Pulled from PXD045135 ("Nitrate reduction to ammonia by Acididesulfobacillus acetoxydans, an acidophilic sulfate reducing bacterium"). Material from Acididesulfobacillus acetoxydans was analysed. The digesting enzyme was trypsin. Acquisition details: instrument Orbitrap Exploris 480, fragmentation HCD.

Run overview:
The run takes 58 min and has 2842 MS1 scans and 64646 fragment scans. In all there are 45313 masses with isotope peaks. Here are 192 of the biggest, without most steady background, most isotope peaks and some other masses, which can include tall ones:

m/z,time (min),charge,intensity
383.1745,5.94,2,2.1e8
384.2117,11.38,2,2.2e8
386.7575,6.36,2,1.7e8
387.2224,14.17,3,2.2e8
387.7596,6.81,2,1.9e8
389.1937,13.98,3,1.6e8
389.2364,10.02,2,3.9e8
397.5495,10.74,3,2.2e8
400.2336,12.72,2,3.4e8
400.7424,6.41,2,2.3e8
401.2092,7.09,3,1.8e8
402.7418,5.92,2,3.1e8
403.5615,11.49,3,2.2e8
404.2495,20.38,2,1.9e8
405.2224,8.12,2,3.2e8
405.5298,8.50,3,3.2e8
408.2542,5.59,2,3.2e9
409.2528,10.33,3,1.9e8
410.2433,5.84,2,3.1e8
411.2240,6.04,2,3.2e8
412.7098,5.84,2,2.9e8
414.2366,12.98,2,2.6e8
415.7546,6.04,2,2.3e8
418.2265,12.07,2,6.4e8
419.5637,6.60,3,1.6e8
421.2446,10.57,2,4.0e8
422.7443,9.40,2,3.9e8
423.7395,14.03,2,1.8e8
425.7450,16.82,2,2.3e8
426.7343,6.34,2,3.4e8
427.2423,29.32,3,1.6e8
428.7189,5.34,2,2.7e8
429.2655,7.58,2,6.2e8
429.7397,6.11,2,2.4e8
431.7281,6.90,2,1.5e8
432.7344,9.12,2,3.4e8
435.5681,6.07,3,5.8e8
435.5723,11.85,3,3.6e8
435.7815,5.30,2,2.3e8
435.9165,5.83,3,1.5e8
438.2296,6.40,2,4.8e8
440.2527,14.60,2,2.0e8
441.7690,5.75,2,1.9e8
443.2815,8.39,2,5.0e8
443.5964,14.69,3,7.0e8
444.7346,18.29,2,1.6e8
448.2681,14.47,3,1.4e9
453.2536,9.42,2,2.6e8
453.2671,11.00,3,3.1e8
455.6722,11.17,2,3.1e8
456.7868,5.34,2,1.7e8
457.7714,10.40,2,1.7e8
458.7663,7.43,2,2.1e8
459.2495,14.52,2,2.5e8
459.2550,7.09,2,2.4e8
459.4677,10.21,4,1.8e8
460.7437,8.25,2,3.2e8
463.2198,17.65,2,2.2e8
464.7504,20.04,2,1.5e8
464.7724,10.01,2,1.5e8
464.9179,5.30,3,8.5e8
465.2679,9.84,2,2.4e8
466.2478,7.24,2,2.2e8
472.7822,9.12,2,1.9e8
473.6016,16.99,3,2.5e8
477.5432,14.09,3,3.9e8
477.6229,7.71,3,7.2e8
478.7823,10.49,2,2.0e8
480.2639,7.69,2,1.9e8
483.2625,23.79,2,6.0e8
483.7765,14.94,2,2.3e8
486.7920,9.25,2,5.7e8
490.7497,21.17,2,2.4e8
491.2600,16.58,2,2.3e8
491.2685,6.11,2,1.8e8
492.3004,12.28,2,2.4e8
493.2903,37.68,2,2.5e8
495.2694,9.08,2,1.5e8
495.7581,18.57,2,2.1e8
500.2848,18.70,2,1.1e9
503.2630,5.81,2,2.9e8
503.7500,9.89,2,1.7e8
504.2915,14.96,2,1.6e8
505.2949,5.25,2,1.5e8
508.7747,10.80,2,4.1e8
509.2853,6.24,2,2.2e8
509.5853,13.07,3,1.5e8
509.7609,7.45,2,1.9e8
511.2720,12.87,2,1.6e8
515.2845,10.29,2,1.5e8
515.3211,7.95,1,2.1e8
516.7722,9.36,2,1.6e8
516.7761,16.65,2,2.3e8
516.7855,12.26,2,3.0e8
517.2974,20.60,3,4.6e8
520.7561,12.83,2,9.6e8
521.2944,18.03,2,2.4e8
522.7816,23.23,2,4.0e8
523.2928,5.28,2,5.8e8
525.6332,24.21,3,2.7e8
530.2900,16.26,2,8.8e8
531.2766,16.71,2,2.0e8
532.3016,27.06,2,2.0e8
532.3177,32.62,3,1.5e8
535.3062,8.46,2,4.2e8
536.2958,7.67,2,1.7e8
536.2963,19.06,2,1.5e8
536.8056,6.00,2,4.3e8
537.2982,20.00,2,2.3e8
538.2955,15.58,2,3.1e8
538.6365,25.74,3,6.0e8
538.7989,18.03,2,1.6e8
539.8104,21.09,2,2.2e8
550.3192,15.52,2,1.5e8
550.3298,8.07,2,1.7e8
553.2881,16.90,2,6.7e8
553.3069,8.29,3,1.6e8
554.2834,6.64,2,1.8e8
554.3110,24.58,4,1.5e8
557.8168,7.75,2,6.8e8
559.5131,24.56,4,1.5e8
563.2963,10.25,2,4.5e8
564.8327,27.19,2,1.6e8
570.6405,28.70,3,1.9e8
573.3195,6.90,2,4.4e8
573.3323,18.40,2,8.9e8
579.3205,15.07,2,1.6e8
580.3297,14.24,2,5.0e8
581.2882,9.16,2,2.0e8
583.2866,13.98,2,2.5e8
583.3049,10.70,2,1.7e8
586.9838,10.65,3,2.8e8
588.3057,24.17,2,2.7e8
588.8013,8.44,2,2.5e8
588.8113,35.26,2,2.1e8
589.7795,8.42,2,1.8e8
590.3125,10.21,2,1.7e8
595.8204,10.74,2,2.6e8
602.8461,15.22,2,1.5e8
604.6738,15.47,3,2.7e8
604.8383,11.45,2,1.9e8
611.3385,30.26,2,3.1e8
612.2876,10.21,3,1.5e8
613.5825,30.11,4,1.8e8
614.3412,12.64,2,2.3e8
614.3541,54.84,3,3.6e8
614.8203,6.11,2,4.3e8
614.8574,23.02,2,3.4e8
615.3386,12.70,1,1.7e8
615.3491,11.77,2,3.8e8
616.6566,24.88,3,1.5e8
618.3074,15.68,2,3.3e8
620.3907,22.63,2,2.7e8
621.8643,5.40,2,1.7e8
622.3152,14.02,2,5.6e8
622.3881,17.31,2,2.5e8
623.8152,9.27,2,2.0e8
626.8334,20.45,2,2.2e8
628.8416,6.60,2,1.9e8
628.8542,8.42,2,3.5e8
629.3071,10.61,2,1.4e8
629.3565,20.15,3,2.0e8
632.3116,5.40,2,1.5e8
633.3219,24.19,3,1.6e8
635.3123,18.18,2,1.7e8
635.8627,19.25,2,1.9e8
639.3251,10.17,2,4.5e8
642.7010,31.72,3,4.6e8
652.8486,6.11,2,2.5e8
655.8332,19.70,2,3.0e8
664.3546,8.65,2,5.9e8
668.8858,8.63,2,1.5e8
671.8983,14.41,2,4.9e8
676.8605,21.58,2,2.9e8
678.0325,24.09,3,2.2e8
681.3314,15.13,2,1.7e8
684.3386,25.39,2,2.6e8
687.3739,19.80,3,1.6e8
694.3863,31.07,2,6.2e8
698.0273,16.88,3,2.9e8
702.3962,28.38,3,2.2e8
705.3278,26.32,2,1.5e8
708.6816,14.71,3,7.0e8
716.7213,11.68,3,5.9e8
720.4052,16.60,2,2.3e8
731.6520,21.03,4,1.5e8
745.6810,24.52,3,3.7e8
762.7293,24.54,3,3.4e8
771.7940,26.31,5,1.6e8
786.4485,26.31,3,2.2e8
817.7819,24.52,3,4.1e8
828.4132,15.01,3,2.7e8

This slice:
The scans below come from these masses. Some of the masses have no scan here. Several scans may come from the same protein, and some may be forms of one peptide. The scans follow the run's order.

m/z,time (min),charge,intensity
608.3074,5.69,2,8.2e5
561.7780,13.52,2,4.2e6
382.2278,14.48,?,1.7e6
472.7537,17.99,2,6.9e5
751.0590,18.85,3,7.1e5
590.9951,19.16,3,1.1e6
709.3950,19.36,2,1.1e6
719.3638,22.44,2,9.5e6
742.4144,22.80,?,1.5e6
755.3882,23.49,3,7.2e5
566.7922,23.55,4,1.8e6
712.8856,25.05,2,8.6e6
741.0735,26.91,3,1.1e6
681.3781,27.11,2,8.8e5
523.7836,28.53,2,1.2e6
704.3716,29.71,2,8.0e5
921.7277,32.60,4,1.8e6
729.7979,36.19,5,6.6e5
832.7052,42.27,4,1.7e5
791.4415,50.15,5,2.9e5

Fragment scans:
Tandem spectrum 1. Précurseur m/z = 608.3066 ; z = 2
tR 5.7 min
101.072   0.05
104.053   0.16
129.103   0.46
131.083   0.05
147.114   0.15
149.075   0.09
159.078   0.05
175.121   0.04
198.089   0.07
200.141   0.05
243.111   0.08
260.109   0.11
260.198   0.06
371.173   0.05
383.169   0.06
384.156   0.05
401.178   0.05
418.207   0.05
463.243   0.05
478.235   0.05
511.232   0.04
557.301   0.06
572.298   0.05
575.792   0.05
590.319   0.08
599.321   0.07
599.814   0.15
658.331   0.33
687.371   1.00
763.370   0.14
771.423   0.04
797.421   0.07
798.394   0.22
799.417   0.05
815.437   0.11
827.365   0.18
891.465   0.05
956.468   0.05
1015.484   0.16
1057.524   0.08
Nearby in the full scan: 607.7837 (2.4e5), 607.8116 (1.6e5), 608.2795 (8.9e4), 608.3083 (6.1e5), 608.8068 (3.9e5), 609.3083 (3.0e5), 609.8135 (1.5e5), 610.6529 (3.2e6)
Labelled peaks: 147.114 = y1 +K, 260.198 = y2 +I, 590.319 = y6, 687.371 = y7 +P, 815.437 = y8 +Q, 1057.524 = y11 +GGQ, 159.078 = b2 +GT, 401.178 = b5 +GGQ, 827.365 = b10, 129.103 = y1-H2O, 572.298 = y6-H2O, 797.421 = y8-H2O, 798.394 = y8-NH3, 463.243 = y9-H2O++, 198.089 = b3-H2O, 383.169 = b5-H2O, 384.156 = b5-NH3, 511.232 = b6-H2O, 131.083 = a2, 243.111 = internal GGQ, 101.072 = imm. Q
Interpretation: GTGGQQPSGGEIK
Match confidence: 0.99
Other candidates: none in contention
Source protein: Leu/Ile/Val-binding protein family signature (DEACI_1620, A0A8S0XWE0)

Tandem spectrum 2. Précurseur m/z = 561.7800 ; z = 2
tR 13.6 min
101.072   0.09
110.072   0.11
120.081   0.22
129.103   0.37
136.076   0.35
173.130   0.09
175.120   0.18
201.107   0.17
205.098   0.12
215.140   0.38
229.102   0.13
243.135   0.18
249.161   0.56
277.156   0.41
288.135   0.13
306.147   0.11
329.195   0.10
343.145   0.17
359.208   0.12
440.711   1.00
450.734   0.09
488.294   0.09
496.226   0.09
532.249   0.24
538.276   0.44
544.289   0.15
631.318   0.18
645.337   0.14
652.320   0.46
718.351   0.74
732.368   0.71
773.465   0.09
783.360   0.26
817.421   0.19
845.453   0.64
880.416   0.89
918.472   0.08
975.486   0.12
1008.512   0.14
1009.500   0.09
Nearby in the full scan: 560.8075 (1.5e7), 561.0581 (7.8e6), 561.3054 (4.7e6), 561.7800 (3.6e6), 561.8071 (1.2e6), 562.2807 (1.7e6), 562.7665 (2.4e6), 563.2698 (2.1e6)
Labelled peaks: 175.120 = y1 +R, 532.249 = y5, 631.318 = y6 +V, 718.351 = y7 +S, 817.421 = y8 +V, 918.472 = y9 +T, 975.486 = y10 +G, 205.098 = b2 +FG, 306.147 = b3 +T, 450.734 = y9-H2O++, 288.135 = b3-H2O, 120.081 = imm. F
Interpretation: FGTVSVNGEGR
Match confidence: 0.90
Other candidates: none in contention
Source protein: Glucose-1-phosphate adenylyltransferase (glgC, A0A8S0VY97)
Looks chimeric with: IYISTSQPGR/2 at m/z 561.31, with 277.156 = b2, 329.195 = y3, 544.289 = y5, 645.337 = y6, 732.368 = y7, 845.453 = y8, 1008.512 = y9

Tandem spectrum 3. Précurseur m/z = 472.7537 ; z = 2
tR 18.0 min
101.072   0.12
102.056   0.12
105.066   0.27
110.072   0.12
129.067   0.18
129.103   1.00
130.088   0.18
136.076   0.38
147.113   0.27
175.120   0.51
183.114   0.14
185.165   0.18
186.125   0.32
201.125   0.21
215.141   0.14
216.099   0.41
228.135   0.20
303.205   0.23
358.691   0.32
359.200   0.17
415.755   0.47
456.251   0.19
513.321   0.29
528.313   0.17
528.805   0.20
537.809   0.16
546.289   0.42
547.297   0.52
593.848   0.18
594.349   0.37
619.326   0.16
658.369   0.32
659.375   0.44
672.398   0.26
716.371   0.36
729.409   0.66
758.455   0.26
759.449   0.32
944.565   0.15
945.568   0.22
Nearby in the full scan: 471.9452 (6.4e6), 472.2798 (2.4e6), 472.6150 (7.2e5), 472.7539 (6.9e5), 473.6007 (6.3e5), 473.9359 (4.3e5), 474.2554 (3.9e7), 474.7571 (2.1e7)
Labelled peaks: 175.120 = y1 +R, 658.369 = y5, 729.409 = y6 +A, 216.099 = b2 +SQ, 228.135 = y4-NH3++, 101.072 = imm. Q
Interpretation: SQAWLSPR
Match confidence: 0.95
Other candidates: none in contention
Source protein: NMT1/THI5 like protein (DEACI_2434, A0A8S0XBY2)

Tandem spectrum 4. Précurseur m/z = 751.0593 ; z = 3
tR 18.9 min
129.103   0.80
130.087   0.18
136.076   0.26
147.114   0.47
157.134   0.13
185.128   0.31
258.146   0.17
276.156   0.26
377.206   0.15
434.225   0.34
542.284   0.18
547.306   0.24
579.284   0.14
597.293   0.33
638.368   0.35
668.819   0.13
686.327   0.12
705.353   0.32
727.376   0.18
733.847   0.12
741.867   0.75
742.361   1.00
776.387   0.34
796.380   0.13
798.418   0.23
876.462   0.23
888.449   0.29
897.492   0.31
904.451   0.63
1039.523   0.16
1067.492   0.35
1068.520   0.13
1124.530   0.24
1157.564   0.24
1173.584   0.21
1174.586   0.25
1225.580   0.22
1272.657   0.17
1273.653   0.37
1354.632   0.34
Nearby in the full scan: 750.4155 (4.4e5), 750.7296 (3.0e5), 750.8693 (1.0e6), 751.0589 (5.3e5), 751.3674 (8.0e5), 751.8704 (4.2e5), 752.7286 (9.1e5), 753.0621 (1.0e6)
Labelled peaks: 147.114 = y1 +K, 727.376 = y6, 798.418 = y7 +A, 897.492 = y8 +V, 547.306 = y10++ +PV, 185.128 = b2 +LA, 686.327 = b6, 1157.564 = b11, 579.284 = b11++, 129.103 = y1-H2O, 130.087 = y1-NH3, 434.225 = b8-H2O++, 157.134 = a2
Interpretation: LAEADWKATGNPVVAHEVTNK picked at isotope +1
Match confidence: 0.90
Other candidates: none in contention
Source protein: Leu/Ile/Val-binding protein family signature (DEACI_1620, A0A8S0XWE0)

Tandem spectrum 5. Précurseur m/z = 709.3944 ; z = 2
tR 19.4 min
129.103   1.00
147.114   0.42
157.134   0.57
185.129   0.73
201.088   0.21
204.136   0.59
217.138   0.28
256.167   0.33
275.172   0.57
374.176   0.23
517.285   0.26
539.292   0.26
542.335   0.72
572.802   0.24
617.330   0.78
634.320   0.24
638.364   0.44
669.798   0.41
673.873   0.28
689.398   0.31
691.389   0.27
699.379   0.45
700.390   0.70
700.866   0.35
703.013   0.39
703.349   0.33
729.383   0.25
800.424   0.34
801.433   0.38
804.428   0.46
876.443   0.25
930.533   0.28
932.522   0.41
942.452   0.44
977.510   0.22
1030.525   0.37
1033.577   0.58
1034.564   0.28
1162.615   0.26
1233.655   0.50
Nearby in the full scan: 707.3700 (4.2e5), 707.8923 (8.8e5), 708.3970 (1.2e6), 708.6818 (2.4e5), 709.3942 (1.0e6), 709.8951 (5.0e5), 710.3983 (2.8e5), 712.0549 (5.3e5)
Labelled peaks: 147.114 = y1 +K, 204.136 = y2 +G, 275.172 = y3 +A, 542.335 = y6 +PGI, 689.398 = y7 +F, 804.428 = y8 +D, 932.522 = y9 +K, 1033.577 = y10 +T, 517.285 = y10++, 1162.615 = y11 +E, 1233.655 = y12 +A, 617.330 = y12++, 673.873 = y13++ +L, 185.129 = b2 +AL, 256.167 = b3 +A, 729.383 = b7, 876.443 = b8 +F, 1030.525 = b10 +PG, 129.103 = y1-H2O, 572.802 = y11-H2O++, 157.134 = a2, 700.390 = precursor-H2O++, 201.088 = internal AE
Interpretation: ALAETKDFPGIAGK
Match confidence: 0.99
Other candidates: none in contention
Source protein: Leu/Ile/Val-binding protein family signature (DEACI_1620, A0A8S0XWE0)

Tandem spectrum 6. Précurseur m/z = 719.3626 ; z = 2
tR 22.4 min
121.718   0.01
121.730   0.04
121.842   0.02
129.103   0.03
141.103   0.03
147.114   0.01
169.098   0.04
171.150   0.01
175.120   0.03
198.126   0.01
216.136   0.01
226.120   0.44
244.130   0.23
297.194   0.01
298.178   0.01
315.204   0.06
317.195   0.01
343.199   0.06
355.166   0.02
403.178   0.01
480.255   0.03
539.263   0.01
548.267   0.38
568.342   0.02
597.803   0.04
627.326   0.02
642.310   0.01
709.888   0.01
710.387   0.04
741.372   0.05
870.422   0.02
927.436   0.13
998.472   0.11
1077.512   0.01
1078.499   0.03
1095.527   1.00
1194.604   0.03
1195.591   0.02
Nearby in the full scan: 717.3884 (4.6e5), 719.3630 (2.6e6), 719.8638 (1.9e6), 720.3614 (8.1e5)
Labelled peaks: 175.120 = y1 +R, 317.195 = y3 +AA, 480.255 = y4 +Y, 627.326 = y5 +F, 741.372 = y6 +N, 870.422 = y7 +E, 927.436 = y8 +G, 998.472 = y9 +A, 1095.527 = y10 +P, 548.267 = y10++, 1194.604 = y11 +V, 597.803 = y11++, 244.130 = b3 +GSV, 343.199 = b4 +V, 1077.512 = y10-H2O, 1078.499 = y10-NH3, 539.263 = y10-H2O++, 226.120 = b3-H2O, 216.136 = a3, 315.204 = a4, 141.103 = internal PA-CO, 169.098 = internal PA, 355.166 = internal PAGE
Interpretation: GSVVPAGENFYAAR
Match confidence: 0.99
Other candidates: none in contention
Source protein: Glucose-1-phosphate adenylyltransferase (glgC, A0A8S0VY97)

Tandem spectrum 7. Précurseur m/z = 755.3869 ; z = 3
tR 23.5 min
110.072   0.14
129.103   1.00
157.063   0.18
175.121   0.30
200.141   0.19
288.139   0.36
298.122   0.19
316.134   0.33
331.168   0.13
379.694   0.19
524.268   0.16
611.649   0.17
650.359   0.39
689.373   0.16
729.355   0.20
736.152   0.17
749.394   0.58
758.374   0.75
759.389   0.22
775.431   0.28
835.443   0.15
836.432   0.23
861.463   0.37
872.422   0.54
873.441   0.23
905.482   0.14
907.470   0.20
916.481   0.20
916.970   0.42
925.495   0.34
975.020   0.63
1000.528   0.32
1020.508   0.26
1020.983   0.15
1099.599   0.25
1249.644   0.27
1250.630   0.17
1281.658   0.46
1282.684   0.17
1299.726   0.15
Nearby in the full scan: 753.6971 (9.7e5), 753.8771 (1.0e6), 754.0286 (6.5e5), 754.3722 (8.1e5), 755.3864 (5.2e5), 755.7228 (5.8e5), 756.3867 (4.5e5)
Labelled peaks: 175.121 = y1 +R, 524.268 = y3 +YW, 331.168 = y4++ +H, 758.374 = y5 +P, 379.694 = y5++, 872.422 = y6 +N, 1000.528 = y7 +K, 1099.599 = y8 +V, 650.359 = y10++ +TV, 775.431 = y12++ +HL, 861.463 = y14++ +GD, 925.495 = y15++ +Q, 975.020 = y16++ +V, 316.134 = b2 +EW, 1282.684 = y10-NH3, 916.481 = y15-H2O++, 916.970 = y15-NH3++, 298.122 = b2-H2O, 288.139 = a2, 749.394 = precursor-H2O+++, 110.072 = imm. H
Interpretation: EWVQGDHLTVVKNPHYWR
Match confidence: 0.99
Other candidates: none in contention
Source protein: Glutathione-binding protein GsiB (DEACI_1382, A0A8S0WN53)

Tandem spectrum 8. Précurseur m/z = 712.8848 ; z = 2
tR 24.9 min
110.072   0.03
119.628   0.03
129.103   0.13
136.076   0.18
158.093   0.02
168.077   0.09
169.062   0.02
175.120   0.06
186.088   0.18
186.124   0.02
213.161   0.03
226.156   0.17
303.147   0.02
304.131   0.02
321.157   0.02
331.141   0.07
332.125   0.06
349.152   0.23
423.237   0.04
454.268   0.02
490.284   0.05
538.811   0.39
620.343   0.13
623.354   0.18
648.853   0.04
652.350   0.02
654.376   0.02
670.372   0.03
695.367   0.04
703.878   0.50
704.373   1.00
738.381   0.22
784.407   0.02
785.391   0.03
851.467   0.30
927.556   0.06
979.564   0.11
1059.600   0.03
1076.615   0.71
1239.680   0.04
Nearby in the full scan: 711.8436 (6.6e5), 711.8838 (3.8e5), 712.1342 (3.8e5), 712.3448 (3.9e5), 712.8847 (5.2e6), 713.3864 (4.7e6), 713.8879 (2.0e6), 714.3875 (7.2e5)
Labelled peaks: 175.120 = y1 +R, 423.237 = y3 +TF, 623.354 = y5 +SI, 738.381 = y6 +D, 851.467 = y7 +L, 979.564 = y8 +K, 490.284 = y8++, 1076.615 = y9 +P, 538.811 = y9++, 1239.680 = y10 +Y, 620.343 = y10++, 648.853 = y11++ +G, 186.088 = b2 +QG, 349.152 = b3 +Y, 168.077 = b2-H2O, 169.062 = b2-NH3, 331.141 = b3-H2O, 332.125 = b3-NH3, 784.407 = b7-H2O, 785.391 = b7-NH3, 158.093 = a2, 321.157 = a3, 703.878 = precursor-H2O++, 704.373 = precursor-NH3++, 226.156 = internal PK, 454.268 = internal PKLD, 136.076 = imm. Y
Interpretation: QGYPKLDSITFR
Match confidence: 0.99
Other candidates: none in contention
Source protein: Glutathione-binding protein GsiB (DEACI_1382, A0A8S0WN53)

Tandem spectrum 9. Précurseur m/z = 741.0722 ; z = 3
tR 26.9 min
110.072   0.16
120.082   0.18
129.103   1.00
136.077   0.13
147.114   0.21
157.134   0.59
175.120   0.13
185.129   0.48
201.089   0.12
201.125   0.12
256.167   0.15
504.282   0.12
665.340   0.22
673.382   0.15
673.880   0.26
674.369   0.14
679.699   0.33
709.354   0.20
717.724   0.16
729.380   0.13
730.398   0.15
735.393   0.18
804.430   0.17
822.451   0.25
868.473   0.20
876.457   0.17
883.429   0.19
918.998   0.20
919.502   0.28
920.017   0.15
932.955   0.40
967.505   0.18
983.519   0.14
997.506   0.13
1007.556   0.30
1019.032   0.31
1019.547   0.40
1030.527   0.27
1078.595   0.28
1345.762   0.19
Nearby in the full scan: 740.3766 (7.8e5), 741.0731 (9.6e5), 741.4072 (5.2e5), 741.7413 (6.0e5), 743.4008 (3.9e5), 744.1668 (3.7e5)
Compared with scan 5, this peptide measures about 803.42 Da heavier. Recurring here: that scan's b2, b3, b7, b8, b10 and y1. Shifted by that mass, divided by the ion's charge: that scan's y2 to 1007.556 (y9 here), y3 to 1078.595 (y10 here), y6 to 1345.762 (y13 here), y10++ to 918.998 (y17++ here), y12++ to 1019.032 (y19++ here).
Labelled peaks: 147.114 = y1 +K, 709.354 = y6, 1007.556 = y9 +GKI, 504.282 = y9++, 1078.595 = y10 +A, 1345.762 = y13 +PGI, 673.382 = y13++, 804.430 = y15++ +DF, 868.473 = y16++ +K, 918.998 = y17++ +T, 983.519 = y18++ +E, 1019.032 = y19++ +A, 679.699 = y19+++, 185.129 = b2 +AL, 256.167 = b3 +A, 729.380 = b7, 876.457 = b8 +F, 1030.527 = b10 +PG, 129.103 = y1-H2O, 157.134 = a2, 735.393 = precursor-NH3+++, 201.089 = internal AE, 120.082 = imm. F, 919.502 = y17++ iso1
Interpretation: ALAETKDFPGIAGKINFTAEK
Match confidence: 0.99
Other candidates: none in contention
Source protein: Leu/Ile/Val-binding protein family signature (DEACI_1620, A0A8S0XWE0)

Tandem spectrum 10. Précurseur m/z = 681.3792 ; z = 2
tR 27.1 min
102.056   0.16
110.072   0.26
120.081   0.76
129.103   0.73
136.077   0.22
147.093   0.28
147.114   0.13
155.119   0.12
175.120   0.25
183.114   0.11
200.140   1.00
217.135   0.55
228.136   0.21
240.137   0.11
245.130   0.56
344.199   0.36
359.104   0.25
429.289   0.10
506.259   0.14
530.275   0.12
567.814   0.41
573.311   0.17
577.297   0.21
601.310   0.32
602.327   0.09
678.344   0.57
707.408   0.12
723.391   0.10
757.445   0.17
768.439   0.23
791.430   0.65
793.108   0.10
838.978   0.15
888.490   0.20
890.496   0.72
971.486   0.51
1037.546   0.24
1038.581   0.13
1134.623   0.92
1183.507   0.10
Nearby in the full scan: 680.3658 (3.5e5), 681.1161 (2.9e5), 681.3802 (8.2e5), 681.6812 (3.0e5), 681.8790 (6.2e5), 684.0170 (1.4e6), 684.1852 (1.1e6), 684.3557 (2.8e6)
Labelled peaks: 147.114 = y1 +K, 506.259 = y5, 577.297 = y6 +A, 678.344 = y7 +T, 791.430 = y8 +I, 890.496 = y9 +V, 1134.623 = y11 +PF, 567.814 = y11++, 228.136 = b2 +NI, 129.103 = y1-H2O, 768.439 = b7-NH3, 200.140 = a2, 217.135 = internal PF-CO, 245.130 = internal PF, 344.199 = internal PFV, 120.081 = imm. F
Interpretation: NIPFVITAANSSK
Match confidence: 0.99
Other candidates: none in contention
Source protein: Leu/Ile/Val-binding protein family signature (DEACI_1620, A0A8S0XWE0)

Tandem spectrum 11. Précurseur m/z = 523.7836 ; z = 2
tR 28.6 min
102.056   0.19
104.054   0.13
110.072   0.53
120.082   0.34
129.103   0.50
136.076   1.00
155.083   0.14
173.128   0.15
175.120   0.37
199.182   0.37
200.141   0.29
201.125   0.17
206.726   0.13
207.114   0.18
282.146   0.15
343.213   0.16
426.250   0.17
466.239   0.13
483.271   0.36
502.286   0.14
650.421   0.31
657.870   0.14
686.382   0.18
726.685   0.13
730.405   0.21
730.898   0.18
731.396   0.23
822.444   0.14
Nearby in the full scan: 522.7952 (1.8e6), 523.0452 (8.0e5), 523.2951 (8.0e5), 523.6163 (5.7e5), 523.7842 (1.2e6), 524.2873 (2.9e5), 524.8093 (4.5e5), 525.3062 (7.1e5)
Labelled peaks: no ion series assigned
Interpretation: unassigned

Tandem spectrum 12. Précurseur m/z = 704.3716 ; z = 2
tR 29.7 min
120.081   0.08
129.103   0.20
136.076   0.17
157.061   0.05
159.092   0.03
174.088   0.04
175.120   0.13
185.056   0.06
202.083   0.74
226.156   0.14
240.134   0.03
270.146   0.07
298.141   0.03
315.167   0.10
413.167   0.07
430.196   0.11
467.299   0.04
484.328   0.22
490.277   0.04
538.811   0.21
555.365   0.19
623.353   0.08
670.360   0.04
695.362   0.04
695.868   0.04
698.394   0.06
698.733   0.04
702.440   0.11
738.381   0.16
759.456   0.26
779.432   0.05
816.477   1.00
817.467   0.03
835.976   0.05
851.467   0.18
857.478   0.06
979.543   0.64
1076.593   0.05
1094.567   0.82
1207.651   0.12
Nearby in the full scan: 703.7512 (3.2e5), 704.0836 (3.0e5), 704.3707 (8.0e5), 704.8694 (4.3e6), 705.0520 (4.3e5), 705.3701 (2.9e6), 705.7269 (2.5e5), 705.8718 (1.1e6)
Compared with scan 8, the neutral mass is about 17.03 Da lighter. The peaks in common include scan 8's y1, y5, y6, y7 and y9++.
Labelled peaks: 175.120 = y1 +R, 623.353 = y5, 738.381 = y6 +D, 851.467 = y7 +L, 538.811 = y9++ +PK, 670.360 = b6, 695.362 = precursor-H2O++, 120.081 = imm. F, 136.076 = imm. Y, 695.868 = precursor-H2O++ iso1
Interpretation: (pyro)-QGYPKLDSITFR
Match confidence: 0.99
Other candidates: none in contention
Source protein: Glutathione-binding protein GsiB (DEACI_1382, A0A8S0WN53)
Looks chimeric with: SNIDYGGFAPVLR/2 at m/z 704.87, with 202.083 = b2, 315.167 = b3, 430.196 = b4, 484.328 = y4, 555.365 = y5, 759.456 = y7, 816.477 = y8, 979.543 = y9, 1094.567 = y10, 1207.651 = y11

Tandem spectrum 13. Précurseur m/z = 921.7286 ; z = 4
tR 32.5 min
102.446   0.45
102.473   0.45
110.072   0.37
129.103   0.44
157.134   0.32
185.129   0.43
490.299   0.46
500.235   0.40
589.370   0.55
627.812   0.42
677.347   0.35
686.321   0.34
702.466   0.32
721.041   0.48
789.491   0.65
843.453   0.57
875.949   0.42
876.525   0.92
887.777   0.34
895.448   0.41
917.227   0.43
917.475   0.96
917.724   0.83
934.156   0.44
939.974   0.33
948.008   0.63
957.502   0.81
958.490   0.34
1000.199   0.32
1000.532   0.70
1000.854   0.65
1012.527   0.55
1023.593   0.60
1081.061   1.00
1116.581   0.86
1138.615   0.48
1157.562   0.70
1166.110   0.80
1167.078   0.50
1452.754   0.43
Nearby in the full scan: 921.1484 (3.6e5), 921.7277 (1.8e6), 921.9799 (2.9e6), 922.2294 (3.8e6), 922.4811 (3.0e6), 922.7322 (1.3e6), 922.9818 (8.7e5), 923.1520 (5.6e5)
Labelled peaks: 490.299 = y4, 589.370 = y5 +V, 702.466 = y6 +L, 789.491 = y7 +S, 876.525 = y8 +S, 1023.593 = y9 +F, 1138.615 = y10 +D, 948.008 = y17++, 1012.527 = y18++ +E, 1081.061 = y19++ +H, 721.041 = y19+++, 1166.110 = y21++ +VA, 957.502 = y27+++, 1000.199 = y28+++ +K, 185.129 = b2 +LA, 500.235 = b5 +EAD, 686.321 = b6 +W, 1157.562 = b11, 627.812 = b12++ +P, 677.347 = b13++ +V, 1452.754 = b14 +V, 895.448 = b17++ +AHE, 1116.581 = b21++, 887.777 = b25+++, 157.134 = a2, 917.227 = precursor-H2O++++, 917.475 = precursor-NH3++++, 110.072 = imm. H, 917.724 = precursor-NH3++++ iso1, 1000.532 = y28+++ iso1
Interpretation: LAEADWKATGNPVVAHEVTNKGEQDFSSLVTTLR
Match confidence: 0.99
Other candidates: none in contention
Source protein: Leu/Ile/Val-binding protein family signature (DEACI_1620, A0A8S0XWE0)

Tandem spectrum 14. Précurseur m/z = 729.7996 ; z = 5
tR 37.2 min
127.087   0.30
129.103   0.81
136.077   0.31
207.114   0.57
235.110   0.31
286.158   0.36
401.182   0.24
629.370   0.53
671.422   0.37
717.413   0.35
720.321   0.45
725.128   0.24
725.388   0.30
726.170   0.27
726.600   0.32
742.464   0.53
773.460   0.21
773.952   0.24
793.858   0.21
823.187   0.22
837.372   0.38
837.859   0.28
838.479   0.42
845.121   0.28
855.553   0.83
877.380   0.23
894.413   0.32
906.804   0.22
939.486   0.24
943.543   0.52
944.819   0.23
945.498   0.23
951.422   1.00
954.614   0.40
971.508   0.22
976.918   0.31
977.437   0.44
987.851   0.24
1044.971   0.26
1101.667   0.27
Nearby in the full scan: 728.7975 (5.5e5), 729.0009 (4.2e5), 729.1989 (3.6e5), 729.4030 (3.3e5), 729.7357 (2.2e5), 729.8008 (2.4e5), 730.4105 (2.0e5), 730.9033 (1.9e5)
Labelled peaks: no ion series assigned
Interpretation: no confident match

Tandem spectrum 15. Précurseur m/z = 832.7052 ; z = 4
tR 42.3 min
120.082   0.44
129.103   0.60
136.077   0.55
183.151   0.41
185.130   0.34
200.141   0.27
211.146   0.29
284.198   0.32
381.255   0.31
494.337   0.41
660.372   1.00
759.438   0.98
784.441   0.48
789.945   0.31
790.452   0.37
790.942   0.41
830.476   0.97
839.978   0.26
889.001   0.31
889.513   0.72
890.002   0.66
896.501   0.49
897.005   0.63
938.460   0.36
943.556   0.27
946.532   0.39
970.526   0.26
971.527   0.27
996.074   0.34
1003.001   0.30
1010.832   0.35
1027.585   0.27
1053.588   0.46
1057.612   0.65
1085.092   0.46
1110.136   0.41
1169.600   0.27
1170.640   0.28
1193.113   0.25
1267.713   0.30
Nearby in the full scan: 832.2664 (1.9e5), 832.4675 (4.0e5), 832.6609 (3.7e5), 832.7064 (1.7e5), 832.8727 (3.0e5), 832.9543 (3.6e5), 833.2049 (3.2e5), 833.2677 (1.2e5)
Labelled peaks: 660.372 = y6, 759.438 = y7 +V, 830.476 = y8 +A, 943.556 = y9 +L, 1057.612 = y10 +N, 284.198 = b3 +IGL, 381.255 = b4 +P, 494.337 = b5 +L, 1193.113 = b23++, 129.103 = y1-H2O, 200.141 = y2-H2O, 120.082 = imm. F
Interpretation: IGLPLPITGSEATFGKDM(ox)QNAINLAVSQINAK
Match confidence: 0.90
Other candidates: none in contention
Source protein: Leu/Ile/Val-binding protein family signature (DEACI_1620, A0A8S0XWE0)

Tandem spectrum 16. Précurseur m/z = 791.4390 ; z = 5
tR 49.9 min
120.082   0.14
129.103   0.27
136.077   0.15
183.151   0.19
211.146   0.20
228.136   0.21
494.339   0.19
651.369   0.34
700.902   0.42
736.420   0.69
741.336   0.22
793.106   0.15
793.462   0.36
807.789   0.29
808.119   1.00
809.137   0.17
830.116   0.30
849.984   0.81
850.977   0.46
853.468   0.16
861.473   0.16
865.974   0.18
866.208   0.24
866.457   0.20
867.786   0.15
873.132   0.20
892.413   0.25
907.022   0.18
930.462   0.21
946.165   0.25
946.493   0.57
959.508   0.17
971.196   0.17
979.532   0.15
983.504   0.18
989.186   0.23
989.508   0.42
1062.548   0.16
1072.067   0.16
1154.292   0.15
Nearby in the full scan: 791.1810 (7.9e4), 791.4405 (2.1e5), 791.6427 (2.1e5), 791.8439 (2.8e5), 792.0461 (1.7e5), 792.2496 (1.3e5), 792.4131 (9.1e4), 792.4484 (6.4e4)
Labelled peaks: 651.369 = y13++, 700.902 = y14++ +V, 736.420 = y15++ +A, 849.984 = y17++ +NL, 494.339 = b5, 129.103 = y1-H2O, 1062.548 = b21-H2O++, 120.082 = imm. F
Interpretation: IGLPLPITGSEATFGKDMQNAINLAVSQINAKGGVDGKK
Match confidence: 0.60
Other candidates: none in contention
Source protein: Leu/Ile/Val-binding protein family signature (DEACI_1620, A0A8S0XWE0), if the peptide is right

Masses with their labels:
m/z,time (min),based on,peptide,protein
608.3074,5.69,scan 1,GTGGQQPSGGEIK,Leu/Ile/Val-binding protein family signature (A0A8S0XWE0)
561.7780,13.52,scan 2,FGTVSVNGEGR,glgC
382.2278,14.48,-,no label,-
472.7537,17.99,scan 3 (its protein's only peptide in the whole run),SQAWLSPR,NMT1/THI5 like protein (A0A8S0XBY2) (rests on one peptide)
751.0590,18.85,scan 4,LAEADWKATGNPVVAHEVTNK picked at isotope +1,Leu/Ile/Val-binding protein family signature (A0A8S0XWE0)
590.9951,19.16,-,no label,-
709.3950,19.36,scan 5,ALAETKDFPGIAGK,Leu/Ile/Val-binding protein family signature (A0A8S0XWE0)
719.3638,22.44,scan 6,GSVVPAGENFYAAR,glgC
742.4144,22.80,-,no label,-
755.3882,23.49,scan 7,EWVQGDHLTVVKNPHYWR,Glutathione-binding protein GsiB (A0A8S0WN53)
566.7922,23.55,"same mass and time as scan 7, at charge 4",EWVQGDHLTVVKNPHYWR,Glutathione-binding protein GsiB (A0A8S0WN53)
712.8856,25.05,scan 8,QGYPKLDSITFR,Glutathione-binding protein GsiB (A0A8S0WN53)
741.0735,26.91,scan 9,ALAETKDFPGIAGKINFTAEK,Leu/Ile/Val-binding protein family signature (A0A8S0XWE0)
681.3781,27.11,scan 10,NIPFVITAANSSK,Leu/Ile/Val-binding protein family signature (A0A8S0XWE0)
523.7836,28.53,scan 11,no label,-
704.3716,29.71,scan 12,(pyro)-QGYPKLDSITFR,Glutathione-binding protein GsiB (A0A8S0WN53)
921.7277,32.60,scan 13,LAEADWKATGNPVVAHEVTNKGEQDFSSLVTTLR,Leu/Ile/Val-binding protein family signature (A0A8S0XWE0)
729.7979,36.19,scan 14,no label,-
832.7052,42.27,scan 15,IGLPLPITGSEATFGKDM(ox)QNAINLAVSQINAK,Leu/Ile/Val-binding protein family signature (A0A8S0XWE0)
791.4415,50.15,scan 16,IGLPLPITGSEATFGKDMQNAINLAVSQINAKGGVDGKK (uncertain),"Leu/Ile/Val-binding protein family signature (A0A8S0XWE0), if the peptide is right"

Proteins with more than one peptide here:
- Scans 1, 4, 5, 9, 10, 13 and 15: 7 peptides of Leu/Ile/Val-binding protein family signature (DEACI_1620, A0A8S0XWE0). These scans cover residues 33-77, 134-146, 197-230 and 345-365 of its 386 residues. Scan 16 may belong here too.
- Scans 2 and 6: 2 peptides of Glucose-1-phosphate adenylyltransferase (glgC, A0A8S0VY97). These scans cover residues 163-173 and 383-396 of its 396 residues.
- Scans 7, 8 and 12: 2 peptides of Glutathione-binding protein GsiB (DEACI_1382, A0A8S0WN53). These scans cover residues 205-234 of its 526 residues.